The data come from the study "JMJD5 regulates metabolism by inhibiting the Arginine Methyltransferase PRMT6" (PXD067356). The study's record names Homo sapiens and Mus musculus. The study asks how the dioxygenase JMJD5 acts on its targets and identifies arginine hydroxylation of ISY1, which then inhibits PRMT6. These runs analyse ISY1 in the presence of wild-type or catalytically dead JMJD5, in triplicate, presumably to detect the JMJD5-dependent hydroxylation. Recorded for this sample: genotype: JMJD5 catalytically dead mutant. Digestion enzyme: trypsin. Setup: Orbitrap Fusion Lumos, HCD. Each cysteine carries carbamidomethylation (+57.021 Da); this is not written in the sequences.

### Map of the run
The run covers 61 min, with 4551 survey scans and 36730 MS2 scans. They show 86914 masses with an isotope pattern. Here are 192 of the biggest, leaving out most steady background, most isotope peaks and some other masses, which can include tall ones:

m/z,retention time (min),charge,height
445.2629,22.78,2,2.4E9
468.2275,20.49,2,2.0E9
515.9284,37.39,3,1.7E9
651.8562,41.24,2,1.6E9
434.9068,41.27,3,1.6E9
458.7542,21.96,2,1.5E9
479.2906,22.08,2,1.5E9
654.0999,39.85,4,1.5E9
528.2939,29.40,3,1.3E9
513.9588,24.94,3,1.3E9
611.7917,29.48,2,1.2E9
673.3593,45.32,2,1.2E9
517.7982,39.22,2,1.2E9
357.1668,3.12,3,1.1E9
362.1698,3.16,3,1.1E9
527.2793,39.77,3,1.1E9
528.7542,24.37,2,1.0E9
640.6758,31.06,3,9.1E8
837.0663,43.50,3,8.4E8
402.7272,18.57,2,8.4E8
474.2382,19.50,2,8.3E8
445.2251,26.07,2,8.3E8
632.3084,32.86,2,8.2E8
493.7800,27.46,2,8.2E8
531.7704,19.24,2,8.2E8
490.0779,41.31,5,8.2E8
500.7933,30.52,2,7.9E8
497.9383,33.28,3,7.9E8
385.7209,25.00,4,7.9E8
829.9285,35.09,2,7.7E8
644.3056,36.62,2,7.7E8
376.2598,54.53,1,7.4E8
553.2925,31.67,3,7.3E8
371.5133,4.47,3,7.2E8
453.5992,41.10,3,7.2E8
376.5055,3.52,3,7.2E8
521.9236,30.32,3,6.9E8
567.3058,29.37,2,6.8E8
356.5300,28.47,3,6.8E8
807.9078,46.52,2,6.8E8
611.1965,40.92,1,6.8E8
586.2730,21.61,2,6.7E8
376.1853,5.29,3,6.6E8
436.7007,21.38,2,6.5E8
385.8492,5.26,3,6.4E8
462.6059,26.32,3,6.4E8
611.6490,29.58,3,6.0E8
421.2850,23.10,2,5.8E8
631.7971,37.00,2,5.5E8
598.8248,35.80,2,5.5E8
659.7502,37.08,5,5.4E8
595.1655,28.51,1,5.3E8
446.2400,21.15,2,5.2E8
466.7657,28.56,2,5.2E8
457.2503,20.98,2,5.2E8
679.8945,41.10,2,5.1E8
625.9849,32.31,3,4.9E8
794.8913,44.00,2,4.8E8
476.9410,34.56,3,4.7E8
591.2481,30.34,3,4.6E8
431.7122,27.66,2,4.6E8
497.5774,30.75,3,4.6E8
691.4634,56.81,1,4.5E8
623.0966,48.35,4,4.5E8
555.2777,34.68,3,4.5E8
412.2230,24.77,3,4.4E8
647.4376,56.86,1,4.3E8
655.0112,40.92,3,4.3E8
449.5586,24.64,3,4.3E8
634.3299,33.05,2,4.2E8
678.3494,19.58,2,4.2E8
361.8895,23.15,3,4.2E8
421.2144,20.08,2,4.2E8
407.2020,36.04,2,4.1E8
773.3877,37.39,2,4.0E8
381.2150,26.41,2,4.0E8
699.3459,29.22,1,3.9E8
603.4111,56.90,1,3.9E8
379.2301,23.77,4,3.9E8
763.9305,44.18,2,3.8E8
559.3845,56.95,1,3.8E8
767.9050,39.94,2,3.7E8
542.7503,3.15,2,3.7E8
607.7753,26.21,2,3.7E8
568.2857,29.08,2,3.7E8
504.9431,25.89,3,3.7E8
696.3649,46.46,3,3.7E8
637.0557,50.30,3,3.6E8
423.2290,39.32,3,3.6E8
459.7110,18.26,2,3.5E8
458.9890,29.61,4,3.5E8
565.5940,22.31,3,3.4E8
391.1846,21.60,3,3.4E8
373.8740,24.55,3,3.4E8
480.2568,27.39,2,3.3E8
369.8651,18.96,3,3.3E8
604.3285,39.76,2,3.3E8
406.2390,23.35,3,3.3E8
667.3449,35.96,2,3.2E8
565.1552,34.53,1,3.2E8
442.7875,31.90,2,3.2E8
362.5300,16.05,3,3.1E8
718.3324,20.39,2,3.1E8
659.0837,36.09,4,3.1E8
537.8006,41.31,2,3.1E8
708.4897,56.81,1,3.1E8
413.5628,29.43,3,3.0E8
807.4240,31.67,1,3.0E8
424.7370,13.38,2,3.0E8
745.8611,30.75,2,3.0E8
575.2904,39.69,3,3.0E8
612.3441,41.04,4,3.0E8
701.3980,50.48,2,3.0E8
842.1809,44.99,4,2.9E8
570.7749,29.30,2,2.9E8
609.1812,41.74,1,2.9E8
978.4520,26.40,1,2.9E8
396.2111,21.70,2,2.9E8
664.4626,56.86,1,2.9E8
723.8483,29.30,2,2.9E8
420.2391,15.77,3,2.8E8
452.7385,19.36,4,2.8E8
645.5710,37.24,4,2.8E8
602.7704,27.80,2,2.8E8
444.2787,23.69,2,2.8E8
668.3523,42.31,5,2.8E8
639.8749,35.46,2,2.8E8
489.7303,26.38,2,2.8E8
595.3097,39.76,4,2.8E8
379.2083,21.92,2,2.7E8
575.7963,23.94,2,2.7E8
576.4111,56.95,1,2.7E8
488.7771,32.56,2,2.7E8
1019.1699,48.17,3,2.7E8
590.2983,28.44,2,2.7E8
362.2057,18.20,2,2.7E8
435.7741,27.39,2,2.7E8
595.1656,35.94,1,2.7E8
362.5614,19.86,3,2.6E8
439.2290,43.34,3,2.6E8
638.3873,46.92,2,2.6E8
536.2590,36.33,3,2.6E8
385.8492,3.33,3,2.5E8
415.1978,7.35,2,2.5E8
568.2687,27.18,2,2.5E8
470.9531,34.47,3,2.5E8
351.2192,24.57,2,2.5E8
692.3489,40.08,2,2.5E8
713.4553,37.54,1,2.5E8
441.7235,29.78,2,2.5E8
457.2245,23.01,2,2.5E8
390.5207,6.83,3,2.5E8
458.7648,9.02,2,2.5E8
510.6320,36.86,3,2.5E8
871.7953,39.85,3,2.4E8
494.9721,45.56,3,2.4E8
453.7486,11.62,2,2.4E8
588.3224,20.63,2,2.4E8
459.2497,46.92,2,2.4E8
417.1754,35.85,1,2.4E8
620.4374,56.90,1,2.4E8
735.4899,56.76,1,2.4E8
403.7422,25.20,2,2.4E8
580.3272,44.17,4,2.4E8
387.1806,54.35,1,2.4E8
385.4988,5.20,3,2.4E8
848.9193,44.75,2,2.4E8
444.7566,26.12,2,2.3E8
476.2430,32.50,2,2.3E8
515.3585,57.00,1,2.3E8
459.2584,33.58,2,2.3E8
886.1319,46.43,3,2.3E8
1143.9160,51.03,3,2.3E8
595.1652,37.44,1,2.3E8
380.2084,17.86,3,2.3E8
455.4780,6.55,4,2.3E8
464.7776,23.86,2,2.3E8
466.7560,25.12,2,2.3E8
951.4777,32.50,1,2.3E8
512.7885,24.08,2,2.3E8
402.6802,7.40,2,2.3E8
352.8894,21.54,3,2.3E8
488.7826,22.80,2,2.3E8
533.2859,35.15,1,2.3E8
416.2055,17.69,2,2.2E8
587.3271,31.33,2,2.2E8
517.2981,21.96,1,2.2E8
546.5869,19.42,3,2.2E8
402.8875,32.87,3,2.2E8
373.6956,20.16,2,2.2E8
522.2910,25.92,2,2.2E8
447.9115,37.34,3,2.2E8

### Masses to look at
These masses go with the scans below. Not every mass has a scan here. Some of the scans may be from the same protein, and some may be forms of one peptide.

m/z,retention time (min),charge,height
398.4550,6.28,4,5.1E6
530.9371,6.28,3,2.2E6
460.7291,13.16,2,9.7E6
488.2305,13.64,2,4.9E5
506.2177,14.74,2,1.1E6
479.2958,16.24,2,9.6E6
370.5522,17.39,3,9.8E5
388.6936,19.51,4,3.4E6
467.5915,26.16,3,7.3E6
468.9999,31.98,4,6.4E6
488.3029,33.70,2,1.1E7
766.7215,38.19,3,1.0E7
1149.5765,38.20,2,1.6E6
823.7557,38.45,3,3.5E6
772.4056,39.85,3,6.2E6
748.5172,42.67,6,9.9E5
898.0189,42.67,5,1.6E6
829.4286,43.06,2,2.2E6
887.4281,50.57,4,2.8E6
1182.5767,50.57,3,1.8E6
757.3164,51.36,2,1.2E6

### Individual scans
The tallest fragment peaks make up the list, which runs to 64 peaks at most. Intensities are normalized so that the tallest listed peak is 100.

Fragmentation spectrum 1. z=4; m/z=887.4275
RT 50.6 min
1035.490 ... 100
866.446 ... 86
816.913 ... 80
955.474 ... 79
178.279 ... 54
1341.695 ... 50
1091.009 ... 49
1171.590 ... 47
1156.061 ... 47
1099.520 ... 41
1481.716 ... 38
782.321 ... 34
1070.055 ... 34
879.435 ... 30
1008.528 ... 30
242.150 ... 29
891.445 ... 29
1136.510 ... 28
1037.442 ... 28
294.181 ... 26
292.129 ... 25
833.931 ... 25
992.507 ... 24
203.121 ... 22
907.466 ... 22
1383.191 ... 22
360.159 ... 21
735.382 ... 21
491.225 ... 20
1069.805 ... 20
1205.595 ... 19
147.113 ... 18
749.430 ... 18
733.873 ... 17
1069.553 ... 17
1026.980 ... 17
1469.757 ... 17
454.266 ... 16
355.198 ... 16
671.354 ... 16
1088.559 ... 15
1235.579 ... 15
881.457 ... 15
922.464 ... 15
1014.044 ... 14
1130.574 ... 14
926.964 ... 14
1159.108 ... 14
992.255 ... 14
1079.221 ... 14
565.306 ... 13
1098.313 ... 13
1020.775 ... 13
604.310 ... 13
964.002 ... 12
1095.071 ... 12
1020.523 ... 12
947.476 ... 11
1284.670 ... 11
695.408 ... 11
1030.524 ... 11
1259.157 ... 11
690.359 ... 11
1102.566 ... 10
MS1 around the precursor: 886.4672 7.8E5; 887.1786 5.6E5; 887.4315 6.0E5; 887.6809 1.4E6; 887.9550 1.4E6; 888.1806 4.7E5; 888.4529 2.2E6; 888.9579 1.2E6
Peak annotations: y1 +K (147.113), y7 (881.457), y12^2+ (690.359), y13^2+ +S (733.873), y15^2+ +SL (833.931), y16^2+ +D (891.445), y17^2+ +A (926.964), y18^2+ +G (955.474), y19^2+ +C (1035.490), y20^2+ +Q (1099.520), y21^2+ +L (1156.061), y22^2+ +V (1205.595), b3 +VME (360.159), b6 +MYQ (782.321), b9 +PSA (1037.442), b10 +V (1136.510), b11 +V (1235.579), y19-NH3^2+ (1026.980), y20-NH3^2+ (1091.009), a2 (203.121), internal PSAV (355.198), internal PSAVV (454.266)
Top candidate: VMEMYQPSAVVLQCGADSLSGDRLGCFNLTVK via the M+1 peak
Confidence: very likely, 90%

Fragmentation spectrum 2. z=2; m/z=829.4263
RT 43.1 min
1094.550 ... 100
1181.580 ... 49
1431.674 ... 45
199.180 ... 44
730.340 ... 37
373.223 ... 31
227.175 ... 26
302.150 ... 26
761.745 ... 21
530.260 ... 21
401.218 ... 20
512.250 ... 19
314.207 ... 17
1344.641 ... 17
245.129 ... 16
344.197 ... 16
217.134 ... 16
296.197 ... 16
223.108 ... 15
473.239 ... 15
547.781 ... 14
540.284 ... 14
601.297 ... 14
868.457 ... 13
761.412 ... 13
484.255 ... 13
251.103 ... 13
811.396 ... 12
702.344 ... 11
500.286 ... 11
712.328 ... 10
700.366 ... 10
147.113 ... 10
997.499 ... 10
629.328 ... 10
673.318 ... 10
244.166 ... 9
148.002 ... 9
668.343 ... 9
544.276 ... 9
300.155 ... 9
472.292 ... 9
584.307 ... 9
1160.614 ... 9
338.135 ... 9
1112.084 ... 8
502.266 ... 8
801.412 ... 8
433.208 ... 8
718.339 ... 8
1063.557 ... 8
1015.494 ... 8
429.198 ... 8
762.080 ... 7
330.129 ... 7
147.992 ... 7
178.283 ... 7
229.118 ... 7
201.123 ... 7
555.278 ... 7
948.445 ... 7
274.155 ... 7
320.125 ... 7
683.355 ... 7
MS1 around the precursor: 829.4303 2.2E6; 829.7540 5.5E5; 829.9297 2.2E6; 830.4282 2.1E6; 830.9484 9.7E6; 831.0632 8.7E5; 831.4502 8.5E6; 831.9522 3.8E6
Peak annotations: y1 +K (147.113), y4 +YMV (540.284), y5 +Q (668.343), y7 +SL (868.457), y8 +E (997.499), y9 +P (1094.550), y9^2+ (547.781), y10 +S (1181.580), y11 +Y (1344.641), y12 +S (1431.674), b2 +LL (227.175), b3 +S (314.207), b3-H2O (296.197), a2 (199.180), internal SYS-H2O (320.125), internal SYS (338.135), internal PESLQ (555.278), internal PESLQY (718.339)
Top candidate: LLSYSPESLQYMVK
Confidence: near certain, 99%

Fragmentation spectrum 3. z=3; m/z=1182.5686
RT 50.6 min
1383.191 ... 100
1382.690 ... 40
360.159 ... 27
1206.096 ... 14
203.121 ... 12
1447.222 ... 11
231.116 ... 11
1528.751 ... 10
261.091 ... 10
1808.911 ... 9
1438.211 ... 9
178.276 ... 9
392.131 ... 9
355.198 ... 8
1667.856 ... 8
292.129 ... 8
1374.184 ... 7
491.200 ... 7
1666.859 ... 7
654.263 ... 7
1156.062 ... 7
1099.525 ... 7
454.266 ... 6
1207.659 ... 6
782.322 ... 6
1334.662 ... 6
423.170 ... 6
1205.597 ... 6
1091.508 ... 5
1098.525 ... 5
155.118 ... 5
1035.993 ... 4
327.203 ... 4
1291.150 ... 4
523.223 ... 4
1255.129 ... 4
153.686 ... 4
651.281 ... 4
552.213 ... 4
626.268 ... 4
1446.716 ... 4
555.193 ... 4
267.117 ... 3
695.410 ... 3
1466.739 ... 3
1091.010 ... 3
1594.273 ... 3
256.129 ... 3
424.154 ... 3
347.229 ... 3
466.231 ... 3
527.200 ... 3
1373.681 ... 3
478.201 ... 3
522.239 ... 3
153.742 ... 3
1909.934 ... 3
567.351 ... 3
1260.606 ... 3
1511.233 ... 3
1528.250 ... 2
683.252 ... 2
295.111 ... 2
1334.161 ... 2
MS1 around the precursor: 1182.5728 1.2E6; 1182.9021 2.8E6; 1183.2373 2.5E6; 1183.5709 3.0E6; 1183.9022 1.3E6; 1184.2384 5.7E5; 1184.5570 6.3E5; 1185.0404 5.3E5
Peak annotations: y3 +TVK (347.229), y10 (1207.659), y13 +SGD (1466.739), y15 +SL (1666.859), y18 +GAD (1909.934), y20^2+ +QC (1099.525), y21^2+ +L (1156.062), y22^2+ +V (1205.597), y23^2+ +V (1255.129), y25^2+ +SA (1334.161), y26^2+ +P (1382.690), y27^2+ +Q (1446.716), y28^2+ +Y (1528.250), b2 +VM (231.116), b3 +E (360.159), b4 +M (491.200), b5 +Y (654.263), b6 +Q (782.322), y20-NH3^2+ (1091.010), y26-H2O^2+ (1373.681), y26-NH3^2+ (1374.184), y27-NH3^2+ (1438.211), a2 (203.121), a5 (626.268), internal PSA (256.129), internal PSAV (355.198), internal MEM (392.131), internal MYQ (423.170), internal EMY (424.154), internal PSAVV (454.266), internal EMYQ (552.213), internal MEMY (555.193), internal PSAVVL (567.351), y20-NH3^2+ isotope (1091.508), y22^2+ isotope (1206.096), y25^2+ isotope (1334.662), y26^2+ isotope (1383.191), y27^2+ isotope (1447.222), y15 isotope (1667.856)
Top candidate: VMEMYQPSAVVLQCGADSLSGDRLGCFNLTVK
Confidence: very likely, 90%

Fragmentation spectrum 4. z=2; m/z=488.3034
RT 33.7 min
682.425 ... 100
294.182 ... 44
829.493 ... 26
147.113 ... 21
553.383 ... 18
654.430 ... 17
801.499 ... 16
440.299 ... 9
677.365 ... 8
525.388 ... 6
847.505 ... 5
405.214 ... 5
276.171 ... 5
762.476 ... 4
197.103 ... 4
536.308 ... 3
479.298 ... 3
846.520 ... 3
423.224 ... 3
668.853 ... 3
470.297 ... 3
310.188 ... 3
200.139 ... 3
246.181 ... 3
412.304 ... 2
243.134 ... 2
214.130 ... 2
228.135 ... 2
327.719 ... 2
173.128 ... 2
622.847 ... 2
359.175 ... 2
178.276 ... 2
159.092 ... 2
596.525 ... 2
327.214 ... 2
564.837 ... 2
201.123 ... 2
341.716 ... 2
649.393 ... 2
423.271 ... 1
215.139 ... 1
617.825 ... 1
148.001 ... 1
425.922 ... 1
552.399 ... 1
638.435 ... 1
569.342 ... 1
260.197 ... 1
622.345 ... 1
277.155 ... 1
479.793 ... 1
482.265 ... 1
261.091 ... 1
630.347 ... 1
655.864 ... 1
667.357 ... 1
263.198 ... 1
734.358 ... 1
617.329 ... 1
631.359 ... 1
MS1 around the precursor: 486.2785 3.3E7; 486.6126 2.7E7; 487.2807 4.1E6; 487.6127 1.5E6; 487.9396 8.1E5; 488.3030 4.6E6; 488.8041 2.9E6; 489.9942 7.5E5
Peak annotations: y1 +K (147.113), y2 +F (294.182), y3 +E (423.224), y4 +I (536.308), y5 +I (649.393), y6 +L (762.476), b2 +GR (214.130), b3 +L (327.214), b4 +I (440.299), b5 +I (553.383), b6 +E (682.425), b6^2+ (341.716), b7 +F (829.493), y2-H2O (276.171), y2-NH3 (277.155), y3-H2O (405.214), b2-NH3 (197.103), b3-NH3 (310.188), b4-NH3 (423.271), a4 (412.304), a5 (525.388), a6 (654.430), a7 (801.499), precursor-H2O^2+ (479.298), precursor-NH3^2+ (479.793), internal IE-CO (215.139), internal IE (243.134)
Top candidate: GRLIIEFK
Confidence: near certain, 99%

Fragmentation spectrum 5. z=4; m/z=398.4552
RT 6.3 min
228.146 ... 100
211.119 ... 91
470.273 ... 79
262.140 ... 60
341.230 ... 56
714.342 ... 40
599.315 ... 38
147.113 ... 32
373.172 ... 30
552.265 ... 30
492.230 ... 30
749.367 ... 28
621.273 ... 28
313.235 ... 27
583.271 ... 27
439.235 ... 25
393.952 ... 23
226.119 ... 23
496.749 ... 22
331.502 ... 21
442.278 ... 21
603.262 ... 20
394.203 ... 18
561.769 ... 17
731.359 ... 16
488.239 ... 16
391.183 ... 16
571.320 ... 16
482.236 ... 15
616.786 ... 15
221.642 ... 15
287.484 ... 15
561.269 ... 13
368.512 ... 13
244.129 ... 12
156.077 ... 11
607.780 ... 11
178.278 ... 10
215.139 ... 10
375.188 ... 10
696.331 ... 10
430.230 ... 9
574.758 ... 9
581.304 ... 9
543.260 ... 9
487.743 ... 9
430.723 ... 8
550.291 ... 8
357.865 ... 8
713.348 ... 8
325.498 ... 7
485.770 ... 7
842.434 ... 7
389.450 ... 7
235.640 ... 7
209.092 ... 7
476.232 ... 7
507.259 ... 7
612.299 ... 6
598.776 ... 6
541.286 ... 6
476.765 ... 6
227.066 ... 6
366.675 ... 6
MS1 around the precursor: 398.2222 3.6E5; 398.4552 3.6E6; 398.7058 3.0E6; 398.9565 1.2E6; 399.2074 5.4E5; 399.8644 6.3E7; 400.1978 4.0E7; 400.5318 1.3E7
Peak annotations: y1 +K (147.113), y2 +D (262.140), y3 +E (391.183), y4 +T (492.230), y5 +E (621.273), y6 +K (749.367), y6^2+ (375.188), y7^2+ +K (439.235), y8^2+ +D (496.749), y8^3+ (331.502), y9^2+ +E (561.269), y12^3+ +RIE (507.259), b2 +AR (228.146), b3 +I (341.230), b4 +E (470.273), b4^2+ (235.640), b5 +E (599.315), b6 +D (714.342), b7 +K (842.434), b8^2+ +K (485.770), b9^2+ +E (550.291), b12^3+ +TED (482.236), y2-H2O (244.129), y3-H2O (373.172), y5-H2O (603.262), y6-H2O (731.359), y6-NH3^2+ (366.675), y7-H2O^2+ (430.230), y7-NH3^2+ (430.723), y8-H2O^2+ (487.743), y8-NH3^2+ (488.239), y9-H2O^2+ (552.265), y10-H2O^2+ (616.786), b2-NH3 (211.119), b5-H2O (581.304), b6-H2O (696.331), b8-H2O^2+ (476.765), b9-H2O^2+ (541.286), a3 (313.235), a4 (442.278), a5 (571.320), precursor-H2O^4+ (393.952), precursor-NH3^4+ (394.203), y9^2+ isotope (561.769)
Top candidate: ARIEEDKKETEDK
Confidence: near certain, 99%

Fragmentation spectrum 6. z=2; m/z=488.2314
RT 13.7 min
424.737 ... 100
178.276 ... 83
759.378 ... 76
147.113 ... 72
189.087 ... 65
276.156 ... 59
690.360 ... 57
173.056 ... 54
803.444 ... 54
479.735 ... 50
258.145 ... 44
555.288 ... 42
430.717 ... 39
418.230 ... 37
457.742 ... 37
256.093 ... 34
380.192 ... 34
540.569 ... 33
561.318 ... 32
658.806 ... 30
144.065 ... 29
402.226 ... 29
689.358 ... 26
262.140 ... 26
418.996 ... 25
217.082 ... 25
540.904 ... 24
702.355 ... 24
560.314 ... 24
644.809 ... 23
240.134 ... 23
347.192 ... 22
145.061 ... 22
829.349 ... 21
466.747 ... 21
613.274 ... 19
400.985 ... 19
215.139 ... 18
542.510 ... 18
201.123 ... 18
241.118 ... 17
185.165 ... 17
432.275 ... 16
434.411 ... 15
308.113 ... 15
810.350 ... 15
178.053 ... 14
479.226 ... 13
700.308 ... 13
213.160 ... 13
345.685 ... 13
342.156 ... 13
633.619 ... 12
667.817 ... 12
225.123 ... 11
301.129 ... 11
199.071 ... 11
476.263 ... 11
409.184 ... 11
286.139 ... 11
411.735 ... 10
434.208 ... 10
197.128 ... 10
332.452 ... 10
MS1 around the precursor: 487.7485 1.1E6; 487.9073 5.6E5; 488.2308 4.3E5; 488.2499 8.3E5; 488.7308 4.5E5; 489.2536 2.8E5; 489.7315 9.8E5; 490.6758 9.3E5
Peak annotations: y1 +K (147.113), y2 +E (276.156), y3 +A (347.192), y4 +A (418.230), y5 +H (555.288), y6 +F (702.355), y7 +G (759.378), y7^2+ (380.192), y8^2+ +T (430.717), b2 +DT (217.082), b7 (700.308), b8 +E (829.349), y2-H2O (258.145), b2-H2O (199.071), b3-H2O (256.093), a2 (189.087), precursor-H2O^2+ (479.226), internal GFH (342.156), internal HAAE (409.184)
Top candidate: DTGFHAAEK
Confidence: near certain, 99%

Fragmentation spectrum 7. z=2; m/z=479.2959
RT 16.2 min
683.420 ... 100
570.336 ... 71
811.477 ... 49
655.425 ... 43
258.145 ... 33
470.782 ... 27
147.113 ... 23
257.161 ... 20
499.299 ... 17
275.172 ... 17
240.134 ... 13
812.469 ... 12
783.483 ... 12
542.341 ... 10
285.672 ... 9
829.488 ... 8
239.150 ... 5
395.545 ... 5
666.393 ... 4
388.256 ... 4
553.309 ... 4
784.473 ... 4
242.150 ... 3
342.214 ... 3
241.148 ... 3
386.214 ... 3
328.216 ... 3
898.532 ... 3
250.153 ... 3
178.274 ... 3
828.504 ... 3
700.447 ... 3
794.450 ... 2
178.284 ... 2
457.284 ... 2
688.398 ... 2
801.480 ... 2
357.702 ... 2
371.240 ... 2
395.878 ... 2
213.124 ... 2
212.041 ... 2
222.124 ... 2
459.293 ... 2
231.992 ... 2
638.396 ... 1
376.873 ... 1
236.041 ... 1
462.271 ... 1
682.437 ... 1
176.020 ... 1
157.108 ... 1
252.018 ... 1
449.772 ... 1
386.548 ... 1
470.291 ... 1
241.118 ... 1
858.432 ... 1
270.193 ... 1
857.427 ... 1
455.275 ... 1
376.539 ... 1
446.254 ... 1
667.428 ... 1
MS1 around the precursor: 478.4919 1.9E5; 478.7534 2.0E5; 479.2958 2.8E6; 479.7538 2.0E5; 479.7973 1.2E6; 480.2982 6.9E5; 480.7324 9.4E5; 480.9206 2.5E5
Peak annotations: y1 +K (147.113), y2 +Q (275.172), y3 +I (388.256), y4 +A (459.293), y6 +TQ (688.398), y7 +L (801.480), b2 +RL (270.193), b3 +T (371.240), b4 +Q (499.299), b4^2+ (250.153), b5 +A (570.336), b5^2+ (285.672), b6 +I (683.420), b6^2+ (342.214), b7 +Q (811.477), y2-H2O (257.161), y2-NH3 (258.145), b4-H2O^2+ (241.148), b5-NH3 (553.309), b6-NH3 (666.393), b7-NH3 (794.450), a5 (542.341), a6 (655.425), a7 (783.483), precursor-H2O^2+ (470.291), precursor-NH3^2+ (470.782), internal IQ (242.150)
Top candidate: RLTQAIQK
Confidence: near certain, 99%

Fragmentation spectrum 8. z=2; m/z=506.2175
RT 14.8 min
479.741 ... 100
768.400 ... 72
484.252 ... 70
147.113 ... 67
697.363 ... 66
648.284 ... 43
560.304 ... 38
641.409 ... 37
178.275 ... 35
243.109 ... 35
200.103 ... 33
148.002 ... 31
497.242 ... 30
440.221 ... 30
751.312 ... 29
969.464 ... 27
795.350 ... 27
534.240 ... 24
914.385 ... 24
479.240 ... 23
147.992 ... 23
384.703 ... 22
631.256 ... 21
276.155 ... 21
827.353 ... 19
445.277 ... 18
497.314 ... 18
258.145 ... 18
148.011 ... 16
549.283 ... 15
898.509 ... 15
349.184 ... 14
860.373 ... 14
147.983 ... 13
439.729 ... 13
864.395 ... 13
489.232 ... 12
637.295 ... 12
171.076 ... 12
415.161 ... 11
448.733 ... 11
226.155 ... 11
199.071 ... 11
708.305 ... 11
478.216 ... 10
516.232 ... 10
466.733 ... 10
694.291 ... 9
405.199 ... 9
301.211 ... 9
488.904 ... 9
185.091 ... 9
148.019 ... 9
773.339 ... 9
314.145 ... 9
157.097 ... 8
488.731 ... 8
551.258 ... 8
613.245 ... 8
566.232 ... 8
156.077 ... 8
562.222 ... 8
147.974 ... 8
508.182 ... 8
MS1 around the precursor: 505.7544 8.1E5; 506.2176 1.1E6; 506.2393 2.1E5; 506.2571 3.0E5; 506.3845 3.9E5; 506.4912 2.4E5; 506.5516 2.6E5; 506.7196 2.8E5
Peak annotations: y1 +K (147.113), y2 +E (276.155), y3 +E (405.199), y4 +E (534.240), y5 +N (648.284), y6 +F (795.350), y2-H2O (258.145), y4-H2O (516.232), y5-NH3 (631.256), b2-H2O (199.071)
Top candidate: ESFNEEEK
Confidence: near certain, 99%

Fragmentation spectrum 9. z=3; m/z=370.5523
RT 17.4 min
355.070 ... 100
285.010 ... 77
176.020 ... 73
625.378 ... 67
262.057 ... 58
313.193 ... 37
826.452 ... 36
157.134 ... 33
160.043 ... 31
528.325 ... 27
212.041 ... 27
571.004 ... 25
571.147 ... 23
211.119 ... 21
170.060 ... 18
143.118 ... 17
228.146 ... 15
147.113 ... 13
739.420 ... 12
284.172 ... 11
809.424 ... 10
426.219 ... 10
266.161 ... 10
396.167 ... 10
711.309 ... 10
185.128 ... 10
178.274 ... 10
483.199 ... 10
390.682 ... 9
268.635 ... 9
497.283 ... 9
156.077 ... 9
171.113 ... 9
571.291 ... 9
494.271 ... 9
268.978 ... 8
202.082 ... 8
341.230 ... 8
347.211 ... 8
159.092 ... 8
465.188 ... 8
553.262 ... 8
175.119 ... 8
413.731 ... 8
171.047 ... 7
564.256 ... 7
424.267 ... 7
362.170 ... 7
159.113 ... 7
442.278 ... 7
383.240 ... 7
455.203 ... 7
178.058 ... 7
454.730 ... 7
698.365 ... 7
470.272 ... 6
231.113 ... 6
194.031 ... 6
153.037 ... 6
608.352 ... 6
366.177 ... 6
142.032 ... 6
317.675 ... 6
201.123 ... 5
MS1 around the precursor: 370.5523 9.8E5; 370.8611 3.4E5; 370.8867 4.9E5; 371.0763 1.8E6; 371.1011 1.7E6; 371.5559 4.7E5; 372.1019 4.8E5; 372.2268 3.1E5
Peak annotations: y1 +K (147.113), y4 +PQR (528.325), y5 +P (625.378), y5^2+ (313.193), y6 +N (739.420), y7 +S (826.452), y7^2+ (413.731), y8^2+ +I (470.272), b2 +VA (171.113), y5-NH3 (608.352), y7-NH3 (809.424), y9-NH3^2+ (497.283), a2 (143.118)
Top candidate: VAISNPPQRK
Confidence: near certain, 99%

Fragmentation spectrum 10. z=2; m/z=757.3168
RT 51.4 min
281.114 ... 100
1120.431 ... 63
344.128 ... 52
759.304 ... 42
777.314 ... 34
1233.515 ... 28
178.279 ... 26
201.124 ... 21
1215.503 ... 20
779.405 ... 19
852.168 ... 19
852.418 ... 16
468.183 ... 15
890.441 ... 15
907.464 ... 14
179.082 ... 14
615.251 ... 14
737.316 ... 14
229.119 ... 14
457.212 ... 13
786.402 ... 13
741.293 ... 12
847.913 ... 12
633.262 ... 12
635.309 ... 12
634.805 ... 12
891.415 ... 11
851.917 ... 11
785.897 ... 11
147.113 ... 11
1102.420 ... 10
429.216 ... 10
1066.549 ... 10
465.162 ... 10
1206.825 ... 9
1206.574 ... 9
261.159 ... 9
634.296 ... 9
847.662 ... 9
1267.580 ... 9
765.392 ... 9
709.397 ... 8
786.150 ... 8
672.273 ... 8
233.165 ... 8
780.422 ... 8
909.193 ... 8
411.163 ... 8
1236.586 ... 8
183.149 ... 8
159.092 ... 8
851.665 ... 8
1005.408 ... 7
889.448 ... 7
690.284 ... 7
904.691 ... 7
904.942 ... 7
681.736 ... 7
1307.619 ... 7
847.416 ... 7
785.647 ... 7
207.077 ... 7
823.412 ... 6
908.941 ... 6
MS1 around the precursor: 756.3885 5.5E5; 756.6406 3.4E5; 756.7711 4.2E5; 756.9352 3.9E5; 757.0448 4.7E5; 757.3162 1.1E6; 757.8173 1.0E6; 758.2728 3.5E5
Peak annotations: y2 +FD (281.114), y6 (737.316), b8 (633.262), b9 +G (690.284), b10 +S (777.314), b12 +PM (1005.408), b13 +D (1120.431), b14 +I (1233.515), b6-H2O (411.163), b7-H2O (468.183), b8-H2O (615.251), b9-H2O (672.273), b10-H2O (759.304), b13-H2O (1102.420), b14-H2O (1215.503), internal DI-CO (201.124), internal DI (229.119), internal IF-CO (233.165), internal IF (261.159), internal PMD (344.128), internal PMDI (457.212)
Top candidate: EGGAGGGFGSPMDIFD
Confidence: very likely, 90%

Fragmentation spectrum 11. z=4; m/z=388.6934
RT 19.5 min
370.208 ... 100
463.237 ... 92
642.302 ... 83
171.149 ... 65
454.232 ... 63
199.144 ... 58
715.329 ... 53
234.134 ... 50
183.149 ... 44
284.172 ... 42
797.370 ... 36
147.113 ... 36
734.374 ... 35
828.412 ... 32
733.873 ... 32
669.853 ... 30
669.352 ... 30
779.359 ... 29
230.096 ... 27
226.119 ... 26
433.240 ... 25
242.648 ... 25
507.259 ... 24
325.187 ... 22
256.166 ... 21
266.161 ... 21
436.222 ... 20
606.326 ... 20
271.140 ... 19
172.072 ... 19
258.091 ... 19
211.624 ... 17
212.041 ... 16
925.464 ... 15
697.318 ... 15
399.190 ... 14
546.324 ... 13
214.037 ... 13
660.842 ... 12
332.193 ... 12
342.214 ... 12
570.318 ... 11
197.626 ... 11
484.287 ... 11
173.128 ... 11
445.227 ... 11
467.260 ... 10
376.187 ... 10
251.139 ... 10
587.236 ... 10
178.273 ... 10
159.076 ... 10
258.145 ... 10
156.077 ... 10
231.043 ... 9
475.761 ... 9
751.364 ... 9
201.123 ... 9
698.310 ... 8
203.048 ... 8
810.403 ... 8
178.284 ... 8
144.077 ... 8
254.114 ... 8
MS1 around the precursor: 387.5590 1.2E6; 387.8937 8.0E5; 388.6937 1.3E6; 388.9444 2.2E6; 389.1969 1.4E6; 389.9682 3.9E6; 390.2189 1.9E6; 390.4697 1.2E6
Peak annotations: y1 +K (147.113), y2 +H (284.172), y5 +CRD (715.329), y6 +I (828.412), y7 +P (925.464), y7^2+ (463.237), b2 +VV (199.144), b3 +G (256.166), b4 +N (370.208), b5 +P (467.260), y2-H2O (266.161), y5-H2O (697.318), y5-NH3 (698.310), y6-H2O (810.403), y7-H2O^2+ (454.232), a2 (171.149), a4 (342.214), internal VGN (271.140), internal PICRD (642.302), internal PICRDH (779.359)
Top candidate: VVGNPCPICRDHK
Confidence: near certain, 99%

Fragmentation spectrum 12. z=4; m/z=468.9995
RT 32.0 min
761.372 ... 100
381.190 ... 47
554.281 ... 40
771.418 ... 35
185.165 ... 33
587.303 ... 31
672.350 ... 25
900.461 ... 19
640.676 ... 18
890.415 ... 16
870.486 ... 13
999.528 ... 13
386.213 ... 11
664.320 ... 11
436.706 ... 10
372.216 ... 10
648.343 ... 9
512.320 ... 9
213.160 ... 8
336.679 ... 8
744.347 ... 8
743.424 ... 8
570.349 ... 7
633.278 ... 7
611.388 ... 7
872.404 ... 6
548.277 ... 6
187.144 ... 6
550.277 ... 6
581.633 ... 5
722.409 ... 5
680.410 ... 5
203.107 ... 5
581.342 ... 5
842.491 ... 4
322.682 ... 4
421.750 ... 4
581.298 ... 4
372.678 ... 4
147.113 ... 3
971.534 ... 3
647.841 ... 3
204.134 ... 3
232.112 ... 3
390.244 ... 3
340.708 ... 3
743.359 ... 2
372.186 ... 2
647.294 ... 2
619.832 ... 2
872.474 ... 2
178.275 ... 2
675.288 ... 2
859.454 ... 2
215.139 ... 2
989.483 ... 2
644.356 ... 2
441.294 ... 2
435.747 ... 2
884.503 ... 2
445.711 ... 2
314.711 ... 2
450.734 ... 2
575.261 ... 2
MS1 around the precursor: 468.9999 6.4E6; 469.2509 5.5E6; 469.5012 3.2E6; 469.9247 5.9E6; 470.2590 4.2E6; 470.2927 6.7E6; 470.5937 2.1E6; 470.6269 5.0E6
Peak annotations: y1 +K (147.113), y3 +RS (390.244), y4 +C (550.277), y5 +N (664.320), y6 +P (761.372), y6^2+ (381.190), y7 +E (890.415), y7^2+ (445.711), y8 +V (989.483), y9^2+ +C (575.261), y13^3+ (554.281), y14^3+ +V (587.303), b2 +IV (213.160), b7 (884.503), y5-NH3 (647.294), y6-H2O (743.359), y6-NH3 (744.347), y6-H2O^2+ (372.186), y6-NH3^2+ (372.678), y7-H2O (872.404), y7-H2O^2+ (436.706), a2 (185.165), internal LRLE (512.320)
Top candidate: IVLRLECVEPNCRSK
Confidence: near certain, 99%

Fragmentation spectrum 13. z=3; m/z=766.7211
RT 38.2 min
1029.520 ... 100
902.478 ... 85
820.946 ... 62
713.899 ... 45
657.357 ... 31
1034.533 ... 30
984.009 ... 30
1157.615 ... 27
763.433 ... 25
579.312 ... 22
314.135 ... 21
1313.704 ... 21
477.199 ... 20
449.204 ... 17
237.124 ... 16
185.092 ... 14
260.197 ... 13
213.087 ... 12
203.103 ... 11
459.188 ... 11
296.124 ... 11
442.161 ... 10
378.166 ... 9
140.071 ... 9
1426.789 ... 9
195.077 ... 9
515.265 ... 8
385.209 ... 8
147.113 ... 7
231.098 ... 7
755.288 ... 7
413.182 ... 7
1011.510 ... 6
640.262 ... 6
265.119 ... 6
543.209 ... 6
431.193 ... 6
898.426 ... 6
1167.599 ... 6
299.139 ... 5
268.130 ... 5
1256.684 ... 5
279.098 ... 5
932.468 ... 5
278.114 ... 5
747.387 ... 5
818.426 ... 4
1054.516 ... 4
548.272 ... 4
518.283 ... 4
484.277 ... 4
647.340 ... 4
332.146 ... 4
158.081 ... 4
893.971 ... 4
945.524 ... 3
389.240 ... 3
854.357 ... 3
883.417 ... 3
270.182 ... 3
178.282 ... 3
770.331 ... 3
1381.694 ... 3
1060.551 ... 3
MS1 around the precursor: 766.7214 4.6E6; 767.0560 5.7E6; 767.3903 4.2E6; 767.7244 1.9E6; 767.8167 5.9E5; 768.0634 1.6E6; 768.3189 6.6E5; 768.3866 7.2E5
Peak annotations: y1 +K (147.113), y2 +L (260.197), y3 +E (389.240), y4 +E (518.283), y6 +TQ (747.387), y7 +A (818.426), y8 +N (932.468), y9 +P (1029.520), y9^2+ (515.265), y10 +K (1157.615), y10^2+ (579.312), y11 +V (1256.684), y12 +G (1313.704), y12^2+ (657.357), y13 +L (1426.789), y13^2+ (713.899), y14^2+ +V (763.433), y15^2+ +D (820.946), y16^2+ +Y (902.478), y17^2+ +Y (984.009), y18^2+ +T (1034.533), b2 +ET (231.098), b3 +T (332.146), y9-H2O (1011.510), y16-NH3^2+ (893.971), b2-H2O (213.087), b3-H2O (314.135), b4-H2O (477.199), b5-H2O (640.262), b6-H2O (755.288), b7-H2O (854.357), a2 (203.103), internal TY-CO (237.124), internal TY (265.119), internal VLG (270.182), internal YD (279.098), internal YDV (378.166), internal DVLG (385.209), internal YYD (442.161), internal TYYD (543.209)
Top candidate: ETTYYDVLGVKPNATQEELK
Confidence: near certain, 99%

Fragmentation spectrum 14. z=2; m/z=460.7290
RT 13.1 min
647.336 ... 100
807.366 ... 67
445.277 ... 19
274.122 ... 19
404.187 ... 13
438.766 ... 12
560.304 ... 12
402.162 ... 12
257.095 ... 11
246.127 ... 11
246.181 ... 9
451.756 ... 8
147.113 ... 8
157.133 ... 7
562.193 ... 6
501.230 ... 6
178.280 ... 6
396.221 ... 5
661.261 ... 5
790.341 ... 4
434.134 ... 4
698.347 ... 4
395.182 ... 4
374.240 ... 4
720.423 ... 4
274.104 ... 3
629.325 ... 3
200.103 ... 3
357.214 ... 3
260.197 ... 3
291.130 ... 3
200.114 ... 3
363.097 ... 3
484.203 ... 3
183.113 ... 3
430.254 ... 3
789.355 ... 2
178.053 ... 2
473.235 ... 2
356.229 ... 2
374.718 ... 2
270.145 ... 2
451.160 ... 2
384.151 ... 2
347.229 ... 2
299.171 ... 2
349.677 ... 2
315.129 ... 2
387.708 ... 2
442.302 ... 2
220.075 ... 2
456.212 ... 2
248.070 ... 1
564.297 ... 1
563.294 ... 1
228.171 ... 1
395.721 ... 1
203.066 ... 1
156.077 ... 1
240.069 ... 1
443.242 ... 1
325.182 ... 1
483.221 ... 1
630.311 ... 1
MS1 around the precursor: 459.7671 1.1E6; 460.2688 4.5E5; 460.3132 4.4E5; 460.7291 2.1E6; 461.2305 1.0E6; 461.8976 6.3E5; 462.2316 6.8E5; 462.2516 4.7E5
Peak annotations: y1 +K (147.113), y2 +L (260.197), y3 +N (374.240), y4 +A (445.277), y6 +DS (647.336), y7 +C (807.366), y7^2+ (404.187), b2 +IC (274.122), b6 (661.261), y3-H2O (356.229), y3-NH3 (357.214), y6-H2O (629.325), y6-NH3 (630.311), y7-H2O (789.355), y7-NH3 (790.341), y7-H2O^2+ (395.182), a2 (246.127), internal DS (203.066), internal DSA (274.104), internal ANL (299.171), internal CDS (363.097), internal CDSA (434.134)
Top candidate: ICDSANLK
Confidence: likely, 70%

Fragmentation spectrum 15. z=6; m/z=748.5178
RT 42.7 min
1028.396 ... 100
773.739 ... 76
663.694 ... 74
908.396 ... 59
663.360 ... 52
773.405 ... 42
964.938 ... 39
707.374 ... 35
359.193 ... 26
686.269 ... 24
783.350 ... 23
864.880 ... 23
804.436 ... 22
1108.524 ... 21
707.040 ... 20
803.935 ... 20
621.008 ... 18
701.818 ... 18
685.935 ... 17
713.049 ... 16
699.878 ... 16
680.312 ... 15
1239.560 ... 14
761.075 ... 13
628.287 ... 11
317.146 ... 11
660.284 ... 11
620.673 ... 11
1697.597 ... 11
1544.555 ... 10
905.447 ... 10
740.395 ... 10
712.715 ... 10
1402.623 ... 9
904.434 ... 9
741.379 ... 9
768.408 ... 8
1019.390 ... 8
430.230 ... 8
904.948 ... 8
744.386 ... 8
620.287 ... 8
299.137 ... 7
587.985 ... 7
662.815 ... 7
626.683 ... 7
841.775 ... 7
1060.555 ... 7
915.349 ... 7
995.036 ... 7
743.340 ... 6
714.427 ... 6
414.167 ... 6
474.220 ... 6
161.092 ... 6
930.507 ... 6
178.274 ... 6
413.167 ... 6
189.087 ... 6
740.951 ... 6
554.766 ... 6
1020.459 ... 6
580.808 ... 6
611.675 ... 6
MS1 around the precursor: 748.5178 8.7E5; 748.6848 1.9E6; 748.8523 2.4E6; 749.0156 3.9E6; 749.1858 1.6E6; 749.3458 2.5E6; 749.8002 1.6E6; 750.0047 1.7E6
Peak annotations: y3 +PDK (359.193), y4 +D (474.220), y6 +GE (660.284), y14 (1544.555), y17^2+ +DAV (915.349), y19^2+ +PE (1028.396), y19^3+ (685.935), b13^2+ (803.935), b16^2+ +PGV (930.507), b16^3+ (620.673), b17^3+ +Q (663.360), b18^3+ +M (707.040), b20^3+ +QA (773.405), internal PEDA (413.167), b16^3+ isotope (621.008), b17^3+ isotope (663.694), y19^3+ isotope (686.269), b18^3+ isotope (707.374), b20^3+ isotope (773.739), b13^2+ isotope (804.436)
Top candidate: QRLFENLRMLPHAPGVQMQAIPEDAVHEDSGDEDGEDPDK
Confidence: very likely, 90%
Likely interfering peptide: TSQLSYYYMGFYIHSCPK (3+), giving b2 (189.087), b3 (317.146), b4 (430.230), y5 (628.287), y7 (904.434), y9 (1108.524), y10 (1239.560), y11 (1402.623)

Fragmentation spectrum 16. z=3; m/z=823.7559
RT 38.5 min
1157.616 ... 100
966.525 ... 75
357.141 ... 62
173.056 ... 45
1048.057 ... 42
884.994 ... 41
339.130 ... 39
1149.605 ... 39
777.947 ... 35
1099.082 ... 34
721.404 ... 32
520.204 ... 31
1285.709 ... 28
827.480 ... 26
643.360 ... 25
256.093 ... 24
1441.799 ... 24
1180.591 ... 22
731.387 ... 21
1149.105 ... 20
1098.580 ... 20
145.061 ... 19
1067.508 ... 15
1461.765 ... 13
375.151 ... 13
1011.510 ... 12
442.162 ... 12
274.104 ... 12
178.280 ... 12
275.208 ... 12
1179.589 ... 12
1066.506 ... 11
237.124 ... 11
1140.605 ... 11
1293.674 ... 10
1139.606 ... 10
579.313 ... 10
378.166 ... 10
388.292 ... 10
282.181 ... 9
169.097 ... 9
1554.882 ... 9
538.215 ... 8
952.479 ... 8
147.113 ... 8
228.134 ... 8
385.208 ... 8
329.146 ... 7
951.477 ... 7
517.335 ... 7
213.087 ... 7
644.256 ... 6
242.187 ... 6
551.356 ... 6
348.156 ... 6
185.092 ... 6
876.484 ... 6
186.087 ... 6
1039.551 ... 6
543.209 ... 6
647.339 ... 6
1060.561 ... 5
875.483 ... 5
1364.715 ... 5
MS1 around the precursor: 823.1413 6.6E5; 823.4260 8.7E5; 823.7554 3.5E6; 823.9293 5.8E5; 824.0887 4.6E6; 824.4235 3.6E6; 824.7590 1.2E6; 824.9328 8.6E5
Peak annotations: y1 +K (147.113), y2 +K (275.208), y3 +L (388.292), y4 +E (517.335), y7 +TQE (875.483), y9 +NA (1060.561), y10 +P (1157.616), y10^2+ (579.313), y11 +K (1285.709), y11^2+ (643.360), y13 +GV (1441.799), y13^2+ (721.404), y14 +L (1554.882), y14^2+ (777.947), y15^2+ +V (827.480), y16^2+ +D (884.994), y17^2+ +Y (966.525), y18^2+ +Y (1048.057), y19^2+ +T (1098.580), y20^2+ +T (1149.105), b1 +[+43.0058]-E (173.056), b2 +T (274.104), b3 +T (375.151), b4 +Y (538.215), y10-H2O (1139.606), y16-NH3^2+ (876.484), y18-NH3^2+ (1039.551), b2-H2O (256.093), b3-H2O (357.141), b4-H2O (520.204), a1 (145.061), internal NA (186.087), internal LK (242.187), internal YDV (378.166), internal DVLG (385.208), internal YYD (442.162), internal TYYD (543.209), y19^2+ isotope (1099.082), y10-H2O isotope (1140.605), y20^2+ isotope (1149.605)
Top candidate: [+43.0058]-ETTYYDVLGVKPNATQEELKK
Confidence: very likely, 90%

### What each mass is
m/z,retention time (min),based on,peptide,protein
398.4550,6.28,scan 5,ARIEEDKKETEDK,HDAC2
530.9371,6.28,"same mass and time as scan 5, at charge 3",ARIEEDKKETEDK,HDAC2
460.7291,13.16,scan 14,ICDSANLK (uncertain),-
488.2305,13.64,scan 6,DTGFHAAEK,FAM161A
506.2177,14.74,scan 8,ESFNEEEK,FAM161A
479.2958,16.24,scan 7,RLTQAIQK,MRPS18B
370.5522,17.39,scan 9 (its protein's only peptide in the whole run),VAISNPPQRK,SART3 (rests on one peptide)
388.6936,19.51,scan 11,VVGNPCPICRDHK,MRPS18B
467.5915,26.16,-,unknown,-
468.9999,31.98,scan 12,IVLRLECVEPNCRSK,RPL36A (or a close relative)
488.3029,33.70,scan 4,GRLIIEFK,DNAJA1
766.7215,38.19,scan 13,ETTYYDVLGVKPNATQEELK,DNAJA1
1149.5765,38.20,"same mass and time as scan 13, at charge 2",ETTYYDVLGVKPNATQEELK,DNAJA1
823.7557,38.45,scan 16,[+43.0058]-ETTYYDVLGVKPNATQEELKK,DNAJA1
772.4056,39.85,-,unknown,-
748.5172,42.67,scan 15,QRLFENLRMLPHAPGVQMQAIPEDAVHEDSGDEDGEDPDK,HDAC2
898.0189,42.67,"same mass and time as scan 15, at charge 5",QRLFENLRMLPHAPGVQMQAIPEDAVHEDSGDEDGEDPDK,HDAC2
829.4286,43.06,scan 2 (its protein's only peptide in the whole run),LLSYSPESLQYMVK,THADA (rests on one peptide)
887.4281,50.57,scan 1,VMEMYQPSAVVLQCGADSLSGDRLGCFNLTVK via the M+1 peak,HDAC2
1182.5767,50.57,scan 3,VMEMYQPSAVVLQCGADSLSGDRLGCFNLTVK,HDAC2
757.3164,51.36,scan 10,EGGAGGGFGSPMDIFD,DNAJA1

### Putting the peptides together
- Scans 1, 3, 5 and 15: 3 peptides of Histone deacetylase 2 (HDAC2, Q92769). These scans cover residues 249-280, 365-404 and 445-457 of its 488 residues.
- Scans 4, 10, 13 and 16: 4 peptides of DnaJ homolog subfamily A member 1 (DNAJA1, P31689). These scans cover residues 4-24, 74-89 and 318-325 of its 397 residues.
- Scans 6 and 8: 2 peptides of Protein FAM161A (FAM161A, Q3B820). These scans cover residues 216-224 and 612-619 of its 660 residues.
- Scans 7 and 11: 2 peptides of Small ribosomal subunit protein mS40 (MRPS18B, Q9Y676). These scans cover residues 100-112 and 149-156 of its 258 residues.